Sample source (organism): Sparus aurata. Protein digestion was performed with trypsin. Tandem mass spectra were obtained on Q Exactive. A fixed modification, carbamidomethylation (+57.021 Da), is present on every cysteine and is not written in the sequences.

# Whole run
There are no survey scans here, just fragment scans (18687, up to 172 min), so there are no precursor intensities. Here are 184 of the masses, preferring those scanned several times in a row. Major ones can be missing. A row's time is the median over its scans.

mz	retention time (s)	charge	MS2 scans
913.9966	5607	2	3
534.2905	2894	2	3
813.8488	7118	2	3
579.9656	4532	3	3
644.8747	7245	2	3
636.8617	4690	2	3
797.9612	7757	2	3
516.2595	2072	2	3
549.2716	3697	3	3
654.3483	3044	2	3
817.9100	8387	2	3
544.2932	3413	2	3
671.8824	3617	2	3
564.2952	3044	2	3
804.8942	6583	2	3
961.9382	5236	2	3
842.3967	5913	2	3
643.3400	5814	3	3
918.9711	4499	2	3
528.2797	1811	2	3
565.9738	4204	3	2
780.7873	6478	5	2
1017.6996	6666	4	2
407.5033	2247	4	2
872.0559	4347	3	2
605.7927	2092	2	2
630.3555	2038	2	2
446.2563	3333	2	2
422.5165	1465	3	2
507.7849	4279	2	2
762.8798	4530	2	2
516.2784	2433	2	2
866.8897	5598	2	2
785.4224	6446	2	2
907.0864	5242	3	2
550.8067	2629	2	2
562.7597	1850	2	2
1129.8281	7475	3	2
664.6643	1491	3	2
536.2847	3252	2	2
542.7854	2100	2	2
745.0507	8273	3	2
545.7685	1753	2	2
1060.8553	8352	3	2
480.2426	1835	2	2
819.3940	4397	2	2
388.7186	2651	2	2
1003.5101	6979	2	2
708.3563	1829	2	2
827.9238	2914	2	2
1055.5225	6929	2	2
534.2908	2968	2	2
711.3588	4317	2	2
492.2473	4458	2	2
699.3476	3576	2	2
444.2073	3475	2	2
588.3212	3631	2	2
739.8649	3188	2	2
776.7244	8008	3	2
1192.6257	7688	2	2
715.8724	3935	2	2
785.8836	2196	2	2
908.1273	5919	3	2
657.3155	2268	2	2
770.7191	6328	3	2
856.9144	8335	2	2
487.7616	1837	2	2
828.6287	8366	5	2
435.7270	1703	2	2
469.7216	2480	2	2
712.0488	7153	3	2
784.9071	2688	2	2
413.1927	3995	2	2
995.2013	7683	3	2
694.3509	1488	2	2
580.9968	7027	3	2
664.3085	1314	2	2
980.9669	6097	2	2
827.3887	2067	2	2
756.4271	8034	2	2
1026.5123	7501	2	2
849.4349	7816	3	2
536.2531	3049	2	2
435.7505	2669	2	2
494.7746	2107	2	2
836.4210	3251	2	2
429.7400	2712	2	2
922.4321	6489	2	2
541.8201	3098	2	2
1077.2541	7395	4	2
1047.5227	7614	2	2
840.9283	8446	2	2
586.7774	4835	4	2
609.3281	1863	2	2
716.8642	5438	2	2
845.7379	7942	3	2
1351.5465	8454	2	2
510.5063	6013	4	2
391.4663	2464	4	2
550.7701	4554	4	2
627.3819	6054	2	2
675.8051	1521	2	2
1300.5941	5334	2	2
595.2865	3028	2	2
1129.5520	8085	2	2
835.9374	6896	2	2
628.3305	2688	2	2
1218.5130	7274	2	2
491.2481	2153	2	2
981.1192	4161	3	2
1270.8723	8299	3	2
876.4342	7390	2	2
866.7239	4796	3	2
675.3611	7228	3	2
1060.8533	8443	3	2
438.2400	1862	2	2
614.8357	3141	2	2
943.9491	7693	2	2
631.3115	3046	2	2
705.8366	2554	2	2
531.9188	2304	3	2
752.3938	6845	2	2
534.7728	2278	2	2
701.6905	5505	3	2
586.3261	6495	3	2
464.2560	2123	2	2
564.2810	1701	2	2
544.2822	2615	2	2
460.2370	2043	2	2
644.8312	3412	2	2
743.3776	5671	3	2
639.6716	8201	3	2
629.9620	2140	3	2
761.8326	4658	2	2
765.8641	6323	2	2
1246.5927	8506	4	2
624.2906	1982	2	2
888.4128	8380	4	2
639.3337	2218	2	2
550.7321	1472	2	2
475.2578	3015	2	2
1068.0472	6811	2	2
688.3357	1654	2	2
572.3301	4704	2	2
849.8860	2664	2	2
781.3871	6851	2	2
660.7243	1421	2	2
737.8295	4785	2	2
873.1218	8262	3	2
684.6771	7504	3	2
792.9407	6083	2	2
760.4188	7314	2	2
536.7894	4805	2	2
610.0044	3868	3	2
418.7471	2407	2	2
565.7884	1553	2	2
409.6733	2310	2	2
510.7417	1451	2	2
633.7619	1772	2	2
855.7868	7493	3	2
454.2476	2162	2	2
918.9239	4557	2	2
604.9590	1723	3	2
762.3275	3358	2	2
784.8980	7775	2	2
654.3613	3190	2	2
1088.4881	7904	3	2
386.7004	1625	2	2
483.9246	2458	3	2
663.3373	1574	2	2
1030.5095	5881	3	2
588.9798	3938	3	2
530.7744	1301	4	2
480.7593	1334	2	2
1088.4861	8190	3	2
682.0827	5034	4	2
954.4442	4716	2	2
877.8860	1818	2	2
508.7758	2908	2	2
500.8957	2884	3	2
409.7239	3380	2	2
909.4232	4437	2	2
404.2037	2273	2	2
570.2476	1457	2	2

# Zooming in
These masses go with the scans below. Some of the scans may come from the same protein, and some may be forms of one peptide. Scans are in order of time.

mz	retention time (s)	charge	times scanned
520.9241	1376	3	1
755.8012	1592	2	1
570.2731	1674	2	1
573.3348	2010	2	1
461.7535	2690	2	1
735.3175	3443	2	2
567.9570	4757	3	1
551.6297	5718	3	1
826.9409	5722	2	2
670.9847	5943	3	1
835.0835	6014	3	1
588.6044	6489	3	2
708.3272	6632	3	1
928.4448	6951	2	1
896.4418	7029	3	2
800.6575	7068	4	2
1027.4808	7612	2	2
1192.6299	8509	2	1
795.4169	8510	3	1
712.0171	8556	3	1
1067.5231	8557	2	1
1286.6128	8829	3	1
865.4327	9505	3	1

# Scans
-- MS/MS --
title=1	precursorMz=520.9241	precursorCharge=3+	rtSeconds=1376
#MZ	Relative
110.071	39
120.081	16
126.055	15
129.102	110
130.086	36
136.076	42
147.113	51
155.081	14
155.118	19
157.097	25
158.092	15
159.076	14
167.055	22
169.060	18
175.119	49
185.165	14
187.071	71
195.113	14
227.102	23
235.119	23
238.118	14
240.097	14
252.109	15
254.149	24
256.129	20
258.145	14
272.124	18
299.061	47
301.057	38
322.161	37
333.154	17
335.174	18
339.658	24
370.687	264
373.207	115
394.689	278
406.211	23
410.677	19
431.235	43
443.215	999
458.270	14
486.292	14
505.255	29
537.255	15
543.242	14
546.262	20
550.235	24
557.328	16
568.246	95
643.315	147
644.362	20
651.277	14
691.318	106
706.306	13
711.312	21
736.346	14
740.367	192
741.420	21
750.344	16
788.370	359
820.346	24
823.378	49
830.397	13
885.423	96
Possible sequences:
- PHNHGYNPSALPEK (99%)
Source protein: Plasminogen (PLG, A0A671V3J7)
Fragment annotation: 110.07 H immonium, 129.10 y1-H2O+, 130.09 y1-NH3+, 136.08 Y immonium, 147.11 y1+, 235.12 b2+, 258.15 y2-H2O+, 272.12 b5++, 373.21 y3+, 410.68 b7++, 486.29 y4+, 543.24 b5+, 557.33 y5+, 644.36 y6+, 706.31 b6+, 741.42 y7+, 820.35 b7+

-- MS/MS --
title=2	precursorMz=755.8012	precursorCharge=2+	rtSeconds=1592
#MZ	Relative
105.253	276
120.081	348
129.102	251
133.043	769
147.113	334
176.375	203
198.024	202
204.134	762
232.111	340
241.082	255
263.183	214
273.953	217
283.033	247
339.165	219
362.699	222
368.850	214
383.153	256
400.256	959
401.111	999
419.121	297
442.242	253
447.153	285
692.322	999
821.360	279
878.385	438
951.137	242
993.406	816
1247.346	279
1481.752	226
Possible sequences: no reliable match

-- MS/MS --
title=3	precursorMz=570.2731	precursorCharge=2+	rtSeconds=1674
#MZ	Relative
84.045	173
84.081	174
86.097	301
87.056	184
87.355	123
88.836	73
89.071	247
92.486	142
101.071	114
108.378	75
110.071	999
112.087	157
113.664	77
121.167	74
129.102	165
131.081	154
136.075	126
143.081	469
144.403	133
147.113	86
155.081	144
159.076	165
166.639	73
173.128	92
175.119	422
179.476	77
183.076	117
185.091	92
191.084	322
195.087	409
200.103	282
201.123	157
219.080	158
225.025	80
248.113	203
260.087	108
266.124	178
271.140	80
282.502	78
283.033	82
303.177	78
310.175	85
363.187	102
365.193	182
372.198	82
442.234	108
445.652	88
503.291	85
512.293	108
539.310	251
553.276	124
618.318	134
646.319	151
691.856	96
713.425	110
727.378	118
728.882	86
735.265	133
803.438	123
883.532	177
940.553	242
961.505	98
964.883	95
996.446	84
Possible sequences: no reliable match

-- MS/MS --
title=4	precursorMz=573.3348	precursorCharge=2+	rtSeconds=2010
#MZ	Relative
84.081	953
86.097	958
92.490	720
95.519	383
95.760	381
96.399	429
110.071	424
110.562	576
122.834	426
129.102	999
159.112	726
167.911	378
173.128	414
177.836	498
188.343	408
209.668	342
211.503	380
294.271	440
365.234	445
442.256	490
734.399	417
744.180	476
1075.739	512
Possible sequences: unidentified

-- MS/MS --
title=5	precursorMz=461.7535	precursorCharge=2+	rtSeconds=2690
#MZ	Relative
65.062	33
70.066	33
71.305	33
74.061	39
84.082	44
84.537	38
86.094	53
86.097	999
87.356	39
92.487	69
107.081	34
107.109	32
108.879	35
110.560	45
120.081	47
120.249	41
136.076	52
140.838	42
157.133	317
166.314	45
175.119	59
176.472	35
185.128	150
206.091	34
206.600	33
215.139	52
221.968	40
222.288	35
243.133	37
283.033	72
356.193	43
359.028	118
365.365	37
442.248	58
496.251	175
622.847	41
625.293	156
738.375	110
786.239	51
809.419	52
Possible sequences:
- LAIETGYR (99%)
Source protein: NADP-dependent oxidoreductase domain-containing protein (LOC115595426, A0A671V8K8)
Fragment annotation: 74.06 T immonium, 86.10 L/I immonium, 136.08 Y immonium, 157.13 a2+, 175.12 y1+, 185.13 b2+, 215.14 int IE-CO, 243.13 int IE, 496.25 y4+, 625.29 y5+, 738.38 y6+, 809.42 y7+

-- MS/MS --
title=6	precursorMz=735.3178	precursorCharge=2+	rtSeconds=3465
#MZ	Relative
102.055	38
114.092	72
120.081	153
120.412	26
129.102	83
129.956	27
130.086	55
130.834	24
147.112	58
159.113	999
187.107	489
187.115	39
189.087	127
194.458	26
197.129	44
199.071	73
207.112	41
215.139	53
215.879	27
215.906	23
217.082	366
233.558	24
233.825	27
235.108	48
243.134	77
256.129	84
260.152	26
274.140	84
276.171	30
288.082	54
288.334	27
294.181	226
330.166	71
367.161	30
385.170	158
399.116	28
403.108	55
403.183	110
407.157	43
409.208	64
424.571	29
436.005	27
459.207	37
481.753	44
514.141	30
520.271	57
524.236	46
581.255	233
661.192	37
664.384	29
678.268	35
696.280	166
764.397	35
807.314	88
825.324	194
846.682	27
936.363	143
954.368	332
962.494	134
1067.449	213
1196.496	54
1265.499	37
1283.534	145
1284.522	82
Possible sequences:
- SVSEIEEN(deam)GDDFK (99%)
Source protein: Fatty acid-binding protein, liver (FABP1, A0A671V0C2)
Fragment annotation: 102.06 E immonium, 120.08 F immonium, 129.10 y1-H2O+, 130.09 y1-NH3+, 147.11 y1+, 159.11 a2+, 187.11 b2+, 189.09 int SE-CO, 199.07 int SE-H2O, 215.14 int EI-CO, 217.08 int SE, 243.13 int EI, 256.13 b3-H2O+, 274.14 b3+, 276.17 y2-H2O+, 288.08 int N(deam)GD, 294.18 y2+, 330.17 int SEI, 385.17 b4-H2O+, 403.11 int N(deam)GDD, 403.18 b4+, 409.21 y3+, 459.21 int SEIE, 524.24 y4+, 581.26 y5+, 678.27 y6-H2O+, 696.28 y6+, 807.31 y7-H2O+, 825.32 y7+, 936.36 y8-H2O+, 954.37 y8+, 1067.45 y9+, 1196.50 y10+, 1283.53 y11+

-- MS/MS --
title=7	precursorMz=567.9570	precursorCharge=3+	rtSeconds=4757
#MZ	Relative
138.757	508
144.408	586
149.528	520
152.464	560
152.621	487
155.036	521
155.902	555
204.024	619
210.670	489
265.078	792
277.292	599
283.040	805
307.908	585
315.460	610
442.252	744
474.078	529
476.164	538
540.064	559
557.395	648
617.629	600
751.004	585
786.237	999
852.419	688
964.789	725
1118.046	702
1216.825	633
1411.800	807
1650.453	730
Possible sequences: no peptide assigned

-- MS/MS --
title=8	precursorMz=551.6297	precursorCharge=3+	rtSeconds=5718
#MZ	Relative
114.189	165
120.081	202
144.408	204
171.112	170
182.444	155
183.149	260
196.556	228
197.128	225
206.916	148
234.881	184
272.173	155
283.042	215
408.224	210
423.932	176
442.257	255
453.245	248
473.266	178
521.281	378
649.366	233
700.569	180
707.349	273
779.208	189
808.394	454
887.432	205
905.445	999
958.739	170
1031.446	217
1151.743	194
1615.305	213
Possible sequences:
- QGGPIPVVPTADFQAR (90%)
Source protein: glutamate dehydrogenase [NAD(P)(+)] (GLUD2, A0A671YX47)
Fragment annotation: 120.08 F immonium, 197.13 int PV, 453.25 b5+, 521.28 y4+, 649.37 b7+, 707.35 y6+, 808.39 y7+, 887.43 y8-H2O+, 905.45 y8+

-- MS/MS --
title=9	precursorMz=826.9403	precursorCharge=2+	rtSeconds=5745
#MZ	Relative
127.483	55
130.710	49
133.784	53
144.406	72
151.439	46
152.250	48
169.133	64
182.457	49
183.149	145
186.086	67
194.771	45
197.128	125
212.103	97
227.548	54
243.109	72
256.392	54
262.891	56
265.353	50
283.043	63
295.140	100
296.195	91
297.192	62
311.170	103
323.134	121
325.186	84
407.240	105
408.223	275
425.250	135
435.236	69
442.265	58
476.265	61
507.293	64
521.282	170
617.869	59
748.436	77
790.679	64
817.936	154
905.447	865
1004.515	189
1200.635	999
Possible sequences:
- QGGPIPVVPTADFQAR (90%)
Source protein: glutamate dehydrogenase [NAD(P)(+)] (GLUD2, A0A671YX47)
Fragment annotation: 169.13 int PV-CO, 186.09 b2+, 197.13 int PV, 212.10 int GGP, 243.11 b3+, 296.20 int PVV, 323.13 b4-NH3+, 325.19 int GGPI, 435.24 b5-H2O+, 521.28 y4+, 748.44 b8+, 817.94 parent-H2O++, 905.45 y8+, 1004.52 y9+, 1200.64 y11+

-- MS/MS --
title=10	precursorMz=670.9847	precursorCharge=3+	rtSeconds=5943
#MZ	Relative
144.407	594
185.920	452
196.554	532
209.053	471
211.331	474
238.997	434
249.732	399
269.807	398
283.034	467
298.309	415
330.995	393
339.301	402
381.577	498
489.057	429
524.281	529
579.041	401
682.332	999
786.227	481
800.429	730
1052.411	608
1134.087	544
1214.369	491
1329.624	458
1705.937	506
Possible sequences:
- IHGTCIPMDGEYLTFTR (60%)
Source protein: Aldehyde dehydrogenase 1 family, member A2 (ALDH1A2, A0A671YRC6), if the peptide is right
Fragment annotation: 524.28 y4+, 682.33 b6+, 800.43 y6+, 1329.62 y11+

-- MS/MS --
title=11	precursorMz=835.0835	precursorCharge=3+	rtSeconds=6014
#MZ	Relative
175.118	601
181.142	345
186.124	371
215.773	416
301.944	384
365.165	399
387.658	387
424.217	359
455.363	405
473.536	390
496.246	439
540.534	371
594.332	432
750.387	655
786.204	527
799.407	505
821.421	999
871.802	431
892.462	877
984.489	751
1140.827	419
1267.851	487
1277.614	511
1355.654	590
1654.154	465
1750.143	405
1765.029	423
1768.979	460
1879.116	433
Possible sequences:
- IRDWVEANLEEQQAASNQFVR (90%)
Source protein: Eukaryotic translation initiation factor 4 gamma, 1a (EIF4G1, A0A671UT41)
Fragment annotation: 175.12 y1+, 750.39 y6+, 799.41 b6+, 821.42 y7+, 892.46 y8+, 984.49 b8+, 1277.61 y11+, 1355.65 b11+

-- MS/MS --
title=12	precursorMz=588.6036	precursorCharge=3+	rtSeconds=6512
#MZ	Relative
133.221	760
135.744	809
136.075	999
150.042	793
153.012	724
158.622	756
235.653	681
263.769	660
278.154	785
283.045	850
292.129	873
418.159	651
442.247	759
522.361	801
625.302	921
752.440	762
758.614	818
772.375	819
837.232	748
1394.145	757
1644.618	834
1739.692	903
Possible sequences:
- YQLESQENFEAFMK (90%)
Source protein: Fatty acid-binding protein, liver (FABP1, A0A671V0C2)
Fragment annotation: 136.08 Y immonium, 278.15 y2+, 292.13 b2+, 625.30 y5+, 772.38 y6+

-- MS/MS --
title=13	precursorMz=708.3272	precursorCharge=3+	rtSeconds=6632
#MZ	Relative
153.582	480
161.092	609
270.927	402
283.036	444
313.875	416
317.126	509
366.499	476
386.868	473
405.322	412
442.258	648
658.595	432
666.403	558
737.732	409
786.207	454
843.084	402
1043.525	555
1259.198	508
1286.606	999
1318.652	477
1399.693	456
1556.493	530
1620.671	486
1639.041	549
Possible sequences: unassigned

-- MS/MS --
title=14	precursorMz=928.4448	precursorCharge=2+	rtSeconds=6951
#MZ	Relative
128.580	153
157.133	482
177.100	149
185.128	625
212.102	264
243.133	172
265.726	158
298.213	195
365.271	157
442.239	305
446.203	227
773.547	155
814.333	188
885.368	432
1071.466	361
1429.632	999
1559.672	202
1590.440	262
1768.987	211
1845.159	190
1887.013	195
Possible sequences:
- AILEPNFSVAYANMCR (90%)
Source protein: Eukaryotic translation initiation factor 4 gamma, 1a (EIF4G1, A0A671UT41)
Fragment annotation: 157.13 a2+, 185.13 b2+, 212.10 int PN, 243.13 int LE, 298.21 b3+, 446.20 int PNFS, 814.33 y6+, 885.37 y7+, 1071.47 y9+, 1429.63 y12+

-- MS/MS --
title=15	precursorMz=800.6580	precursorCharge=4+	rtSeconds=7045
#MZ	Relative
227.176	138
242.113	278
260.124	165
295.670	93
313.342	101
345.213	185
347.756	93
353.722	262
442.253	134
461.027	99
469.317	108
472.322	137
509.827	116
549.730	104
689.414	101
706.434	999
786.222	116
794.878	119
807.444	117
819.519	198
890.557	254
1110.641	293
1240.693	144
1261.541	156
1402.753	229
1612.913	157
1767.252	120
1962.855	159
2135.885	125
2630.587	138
Possible sequences:
- TTGIVM(ox)DSGDGVTHTVPIYEGYALPHAILR (90%)
Source protein: Actin gamma 1 (actb2, A0A671WC55)
Fragment annotation: 227.18 int IL, 242.11 b3-H2O+, 260.12 b3+, 345.21 y6-NH3++, 353.72 y6++, 472.32 y4+, 689.41 y6-NH3+, 706.43 y6+, 819.52 y7+, 890.56 y8+, 1110.64 y10+, 1402.75 y12+

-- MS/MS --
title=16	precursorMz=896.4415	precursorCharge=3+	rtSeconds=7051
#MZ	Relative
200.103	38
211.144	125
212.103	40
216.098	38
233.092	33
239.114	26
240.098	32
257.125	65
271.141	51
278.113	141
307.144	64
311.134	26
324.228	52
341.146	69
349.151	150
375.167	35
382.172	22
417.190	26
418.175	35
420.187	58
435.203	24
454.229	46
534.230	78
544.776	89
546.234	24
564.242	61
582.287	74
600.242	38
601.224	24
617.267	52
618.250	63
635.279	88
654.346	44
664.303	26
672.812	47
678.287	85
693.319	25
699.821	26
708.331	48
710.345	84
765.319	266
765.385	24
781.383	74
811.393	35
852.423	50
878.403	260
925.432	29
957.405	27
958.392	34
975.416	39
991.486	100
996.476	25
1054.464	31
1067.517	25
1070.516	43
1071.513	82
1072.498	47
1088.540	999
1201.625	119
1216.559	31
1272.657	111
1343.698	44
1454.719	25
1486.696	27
Possible sequences:
- YNAANTPNELQQAALPLLSNEQCK (99%)
Source protein: chymotrypsin (Q4QY74)
Fragment annotation: 200.10 int QA, 211.14 int LP, 212.10 int PN, 216.10 int NT, 257.13 int QQ, 271.14 int QAA, 278.11 b2+, 307.14 y2+, 324.23 int LPL, 341.15 int PNE, 349.15 b3+, 417.19 y3-H2O+, 418.18 y3-NH3+, 420.19 b4+, 435.20 y3+, 454.23 int PNEL, 534.23 b5+, 544.78 y9++, 546.23 y4-H2O+, 564.24 y4+, 582.29 int PNELQ, 617.27 b6-H2O+, 618.25 b6-NH3+, 635.28 b6+, 654.35 int PLLSNE, 678.29 y5+, 710.35 int PNELQQ, 765.32 y6+, 878.40 y7+, 957.41 b9-H2O+, 958.39 b9-NH3+, 975.42 b9+, 991.49 y8+, 1071.51 y9-NH3+, 1088.54 y9+, 1201.63 y10+, 1216.56 b11+, 1272.66 y11+, 1343.70 y12+, 1454.72 y13-NH3+, 1486.70 b14+

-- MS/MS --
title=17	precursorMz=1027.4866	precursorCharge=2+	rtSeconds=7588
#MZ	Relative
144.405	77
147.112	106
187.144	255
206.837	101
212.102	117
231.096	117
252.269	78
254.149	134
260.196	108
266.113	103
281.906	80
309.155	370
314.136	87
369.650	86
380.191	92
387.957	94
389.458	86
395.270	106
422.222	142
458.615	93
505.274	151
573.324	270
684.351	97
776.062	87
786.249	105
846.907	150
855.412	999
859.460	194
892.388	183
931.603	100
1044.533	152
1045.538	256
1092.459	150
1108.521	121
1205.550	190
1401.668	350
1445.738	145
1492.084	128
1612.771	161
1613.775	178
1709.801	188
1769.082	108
Possible sequences:
- ICAPPNPVLEAYFCSTSK (90%)
Source protein: Ceramide synthase 2a (CERS2, A0A671UH42)
Fragment annotation: 147.11 y1+, 309.16 int PPN, 380.19 int APPN, 422.22 y4+, 505.27 int PPNPV, 846.91 y15-NH3++, 855.41 y15++, 892.39 y7+, 1092.46 y9+, 1205.55 y10+, 1401.67 y12+, 1612.77 y14+, 1613.78 y14+ isotope, 1709.80 y15+

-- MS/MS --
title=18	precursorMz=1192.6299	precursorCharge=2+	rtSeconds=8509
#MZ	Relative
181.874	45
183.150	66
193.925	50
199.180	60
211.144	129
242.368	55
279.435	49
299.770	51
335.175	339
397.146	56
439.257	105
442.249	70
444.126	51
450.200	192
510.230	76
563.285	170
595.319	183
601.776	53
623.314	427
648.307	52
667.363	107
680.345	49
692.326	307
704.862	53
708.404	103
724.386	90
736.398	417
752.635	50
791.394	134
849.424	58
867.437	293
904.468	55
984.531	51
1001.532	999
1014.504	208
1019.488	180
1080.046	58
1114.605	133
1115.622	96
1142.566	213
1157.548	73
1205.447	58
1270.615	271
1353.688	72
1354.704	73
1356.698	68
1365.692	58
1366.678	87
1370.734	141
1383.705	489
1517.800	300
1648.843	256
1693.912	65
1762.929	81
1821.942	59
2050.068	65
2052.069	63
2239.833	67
Possible sequences:
- LLSDGHLMFQQIPLVEIDGMK (90%)
Source protein: Glutathione S-transferase (LOC115596412, A0A671YM61)
Fragment annotation: 183.15 int IP-CO, 199.18 a2+, 211.14 int IP, 335.18 y3+, 397.15 int SDGH, 439.26 int PLVE, 450.20 y4+, 563.29 y5+, 595.32 a6+, 623.31 b6+, 667.36 int PLVEID, 692.33 y6+, 708.40 a7+, 736.40 b7+, 791.39 y7+, 849.42 b8-H2O+, 867.44 b8+, 1001.53 y9+, 1014.50 b9+, 1114.61 y10+, 1142.57 b10+, 1270.62 b11+, 1365.69 b12-H2O+, 1366.68 b12-NH3+, 1370.73 y12+, 1383.71 b12+, 1517.80 y13+, 1648.84 y14+, 1821.94 b16+, 2050.07 b18+

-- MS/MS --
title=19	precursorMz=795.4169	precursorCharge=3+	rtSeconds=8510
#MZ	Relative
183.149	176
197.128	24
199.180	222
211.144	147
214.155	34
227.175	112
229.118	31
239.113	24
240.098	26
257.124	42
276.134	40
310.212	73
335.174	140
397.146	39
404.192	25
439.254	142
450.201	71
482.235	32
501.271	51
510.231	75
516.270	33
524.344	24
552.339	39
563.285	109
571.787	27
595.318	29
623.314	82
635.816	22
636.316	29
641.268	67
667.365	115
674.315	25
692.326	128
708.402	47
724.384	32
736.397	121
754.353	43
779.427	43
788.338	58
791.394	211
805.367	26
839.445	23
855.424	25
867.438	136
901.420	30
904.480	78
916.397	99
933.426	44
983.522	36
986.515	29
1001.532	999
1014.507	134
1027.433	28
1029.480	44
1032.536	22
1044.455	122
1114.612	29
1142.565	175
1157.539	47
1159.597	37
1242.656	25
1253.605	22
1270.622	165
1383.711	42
The same neutral mass as scan 18, in a different charge state and at about the same time. Recurring here: scan 18's b12+, y3+, y4+, y5+, y6+, y7+, y9+ and y10+.
Possible sequences:
- LLSDGHLMFQQIPLVEIDGMK (99%)
Source protein: Glutathione S-transferase (LOC115596412, A0A671YM61)
Fragment annotation: 183.15 int IP-CO, 199.18 a2+, 211.14 int IP, 227.18 b2+, 229.12 int VE, 257.12 int QQ, 276.13 int FQ, 310.21 int PLV, 335.17 y3+, 397.15 int SDGH, 404.19 int FQQ, 439.25 int PLVE, 450.20 y4+, 501.27 y9++, 552.34 int PLVEI, 563.29 y5+, 571.79 b10++, 595.32 a6+, 623.31 b6+, 635.82 b11++, 636.32 b11++ isotope, 667.37 int PLVEID, 674.32 y6-H2O+, 692.33 y6+, 708.40 a7+, 736.40 b7+, 791.39 y7+, 839.45 a8+, 867.44 b8+, 904.48 y8+, 983.52 y9-H2O+, 986.52 a9+, 1001.53 y9+, 1014.51 b9+, 1114.61 y10+, 1142.57 b10+, 1253.61 b11-NH3+, 1270.62 b11+, 1383.71 b12+

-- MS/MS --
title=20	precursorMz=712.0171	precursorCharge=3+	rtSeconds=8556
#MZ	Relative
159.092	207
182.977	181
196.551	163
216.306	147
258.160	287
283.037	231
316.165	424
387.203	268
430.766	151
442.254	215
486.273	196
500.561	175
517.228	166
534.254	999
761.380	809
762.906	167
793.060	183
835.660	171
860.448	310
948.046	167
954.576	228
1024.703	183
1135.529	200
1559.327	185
Possible sequences:
- WVPFAAVASANCVNIPMMR (60%)
Source protein: Sidoreflexin (SFXN2, A0A671XAI1), if the peptide is right
Fragment annotation: 159.09 W immonium, 258.16 a2+, 316.17 int PFA, 387.20 int PFAA, 486.27 int PFAAV, 517.23 y4-NH3+, 534.25 y4+, 761.38 y6+, 860.45 y7+

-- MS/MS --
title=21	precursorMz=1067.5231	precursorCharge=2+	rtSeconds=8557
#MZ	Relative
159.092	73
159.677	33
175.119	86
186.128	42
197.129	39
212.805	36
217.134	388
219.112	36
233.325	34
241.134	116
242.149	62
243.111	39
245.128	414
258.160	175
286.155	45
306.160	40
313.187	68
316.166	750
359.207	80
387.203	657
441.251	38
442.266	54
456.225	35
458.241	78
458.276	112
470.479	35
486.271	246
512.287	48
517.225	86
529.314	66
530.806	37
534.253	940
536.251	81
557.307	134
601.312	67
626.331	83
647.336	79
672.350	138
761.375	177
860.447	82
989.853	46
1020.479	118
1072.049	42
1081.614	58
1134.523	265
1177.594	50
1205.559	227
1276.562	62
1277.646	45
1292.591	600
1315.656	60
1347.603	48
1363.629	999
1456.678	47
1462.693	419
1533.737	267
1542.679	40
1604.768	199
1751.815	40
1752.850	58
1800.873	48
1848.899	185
Possible sequences:
- WVPFAAVASANCVNIPMMR (99%)
Source protein: Sidoreflexin (SFXN2, A0A671XAI1)
Fragment annotation: 159.09 W immonium, 175.12 y1+, 197.13 int VP, 217.13 int PF-CO, 219.11 int FA, 242.15 int AAV, 245.13 int PF, 258.16 a2+, 286.16 b2+, 306.16 y2+, 313.19 int AAVA, 316.17 int PFA, 387.20 int PFAA, 456.23 int NIPM, 486.27 int PFAAV, 517.23 y4-NH3+, 534.25 y4+, 557.31 int PFAAVA, 601.31 b5+, 647.34 y5+, 672.35 b6+, 761.38 y6+, 860.45 y7+, 1020.48 y8+, 1134.52 y9+, 1205.56 y10+, 1292.59 y11+, 1363.63 y12+, 1462.69 y13+, 1533.74 y14+, 1604.77 y15+, 1848.90 y17+

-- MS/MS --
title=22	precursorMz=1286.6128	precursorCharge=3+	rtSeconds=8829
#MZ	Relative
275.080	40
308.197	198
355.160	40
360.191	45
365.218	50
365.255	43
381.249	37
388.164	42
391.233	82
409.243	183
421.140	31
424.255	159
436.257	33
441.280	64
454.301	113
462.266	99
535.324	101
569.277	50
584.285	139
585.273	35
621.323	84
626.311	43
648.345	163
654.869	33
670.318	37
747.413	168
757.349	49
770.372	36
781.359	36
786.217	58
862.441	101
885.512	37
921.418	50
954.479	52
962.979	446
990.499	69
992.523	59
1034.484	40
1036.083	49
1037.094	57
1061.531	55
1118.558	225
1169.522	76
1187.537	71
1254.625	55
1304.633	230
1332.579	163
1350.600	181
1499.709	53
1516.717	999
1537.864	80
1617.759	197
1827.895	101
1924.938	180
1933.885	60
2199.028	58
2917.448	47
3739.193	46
Possible sequences:
- SN(deam)GLGPVMSGNTAYPVINCPPLTPDWGAQDVWSSLR (85%)
Source protein: PurE domain-containing protein (PAICS, A0A671TYT7)
Fragment annotation: 275.08 int NC, 308.20 int PPL, 355.16 b4-H2O+, 360.19 int YPV, 388.16 int INC, 409.24 int PPLT, 424.26 int PVIN, 462.27 y4+, 584.29 int PVINC, 621.32 int PPLTPD, 626.31 b7+, 648.35 y5+, 747.41 y6+, 757.35 b8+, 862.44 y7+, 954.48 y17-NH3++, 962.98 y17++, 990.50 y8+, 1034.48 y18-NH3++, 1061.53 y9+, 1118.56 y10+, 1169.52 b13-H2O+, 1187.54 b13+, 1254.63 y22++, 1304.63 y11+, 1332.58 b14-H2O+, 1350.60 b14+, 1516.72 y13+, 1617.76 y14+, 1827.90 y16+, 1924.94 y17+, 1933.89 b19+, 2199.03 y19+

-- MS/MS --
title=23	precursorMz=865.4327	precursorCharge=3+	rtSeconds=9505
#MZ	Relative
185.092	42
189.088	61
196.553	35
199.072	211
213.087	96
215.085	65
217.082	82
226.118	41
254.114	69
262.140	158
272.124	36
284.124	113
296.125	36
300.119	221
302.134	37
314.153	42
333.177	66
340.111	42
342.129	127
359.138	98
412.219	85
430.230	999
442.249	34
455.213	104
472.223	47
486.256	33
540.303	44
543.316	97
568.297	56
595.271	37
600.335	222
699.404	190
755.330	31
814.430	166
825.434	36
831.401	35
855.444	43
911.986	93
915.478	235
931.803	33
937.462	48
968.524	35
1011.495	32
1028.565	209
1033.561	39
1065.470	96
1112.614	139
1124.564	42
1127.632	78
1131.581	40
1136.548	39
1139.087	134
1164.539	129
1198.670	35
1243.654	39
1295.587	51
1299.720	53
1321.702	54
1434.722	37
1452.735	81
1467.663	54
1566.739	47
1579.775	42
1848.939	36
Possible sequences: no reliable match

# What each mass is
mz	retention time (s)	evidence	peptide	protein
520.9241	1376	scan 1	PHNHGYNPSALPEK	PLG
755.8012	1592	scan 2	no label	-
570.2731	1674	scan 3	no label	-
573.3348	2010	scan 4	no label	-
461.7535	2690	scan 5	LAIETGYR	NADP-dependent oxidoreductase domain-containing protein (A0A671V8K8)
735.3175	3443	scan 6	SVSEIEEN(deam)GDDFK	FABP1
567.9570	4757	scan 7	no label	-
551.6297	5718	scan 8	QGGPIPVVPTADFQAR	GLUD2
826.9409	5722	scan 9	QGGPIPVVPTADFQAR	GLUD2
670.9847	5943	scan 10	IHGTCIPMDGEYLTFTR (uncertain)	ALDH1A2, if the peptide is right
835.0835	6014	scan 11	IRDWVEANLEEQQAASNQFVR	EIF4G1
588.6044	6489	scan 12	YQLESQENFEAFMK	FABP1
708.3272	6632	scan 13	no label	-
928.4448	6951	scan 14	AILEPNFSVAYANMCR	EIF4G1
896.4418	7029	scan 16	YNAANTPNELQQAALPLLSNEQCK	chymotrypsin (Q4QY74)
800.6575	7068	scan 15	TTGIVM(ox)DSGDGVTHTVPIYEGYALPHAILR	actb2
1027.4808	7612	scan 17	ICAPPNPVLEAYFCSTSK	CERS2
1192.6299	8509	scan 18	LLSDGHLMFQQIPLVEIDGMK	Glutathione S-transferase (A0A671YM61)
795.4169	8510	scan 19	LLSDGHLMFQQIPLVEIDGMK	Glutathione S-transferase (A0A671YM61)
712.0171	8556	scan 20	WVPFAAVASANCVNIPMMR (uncertain)	SFXN2, if the peptide is right
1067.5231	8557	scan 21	WVPFAAVASANCVNIPMMR	SFXN2
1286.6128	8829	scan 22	SN(deam)GLGPVMSGNTAYPVINCPPLTPDWGAQDVWSSLR	PAICS
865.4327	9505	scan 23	no label	-

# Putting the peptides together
- Scans 6 and 12: 2 peptides of Fatty acid-binding protein, liver (FABP1, A0A671V0C2). These scans cover residues 86-99 and 116-128 of its 206 residues.
- Scans 11 and 14: 2 peptides of Eukaryotic translation initiation factor 4 gamma, 1a (EIF4G1, A0A671UT41). These scans cover residues 933-948 and 1652-1672 of its 1791 residues.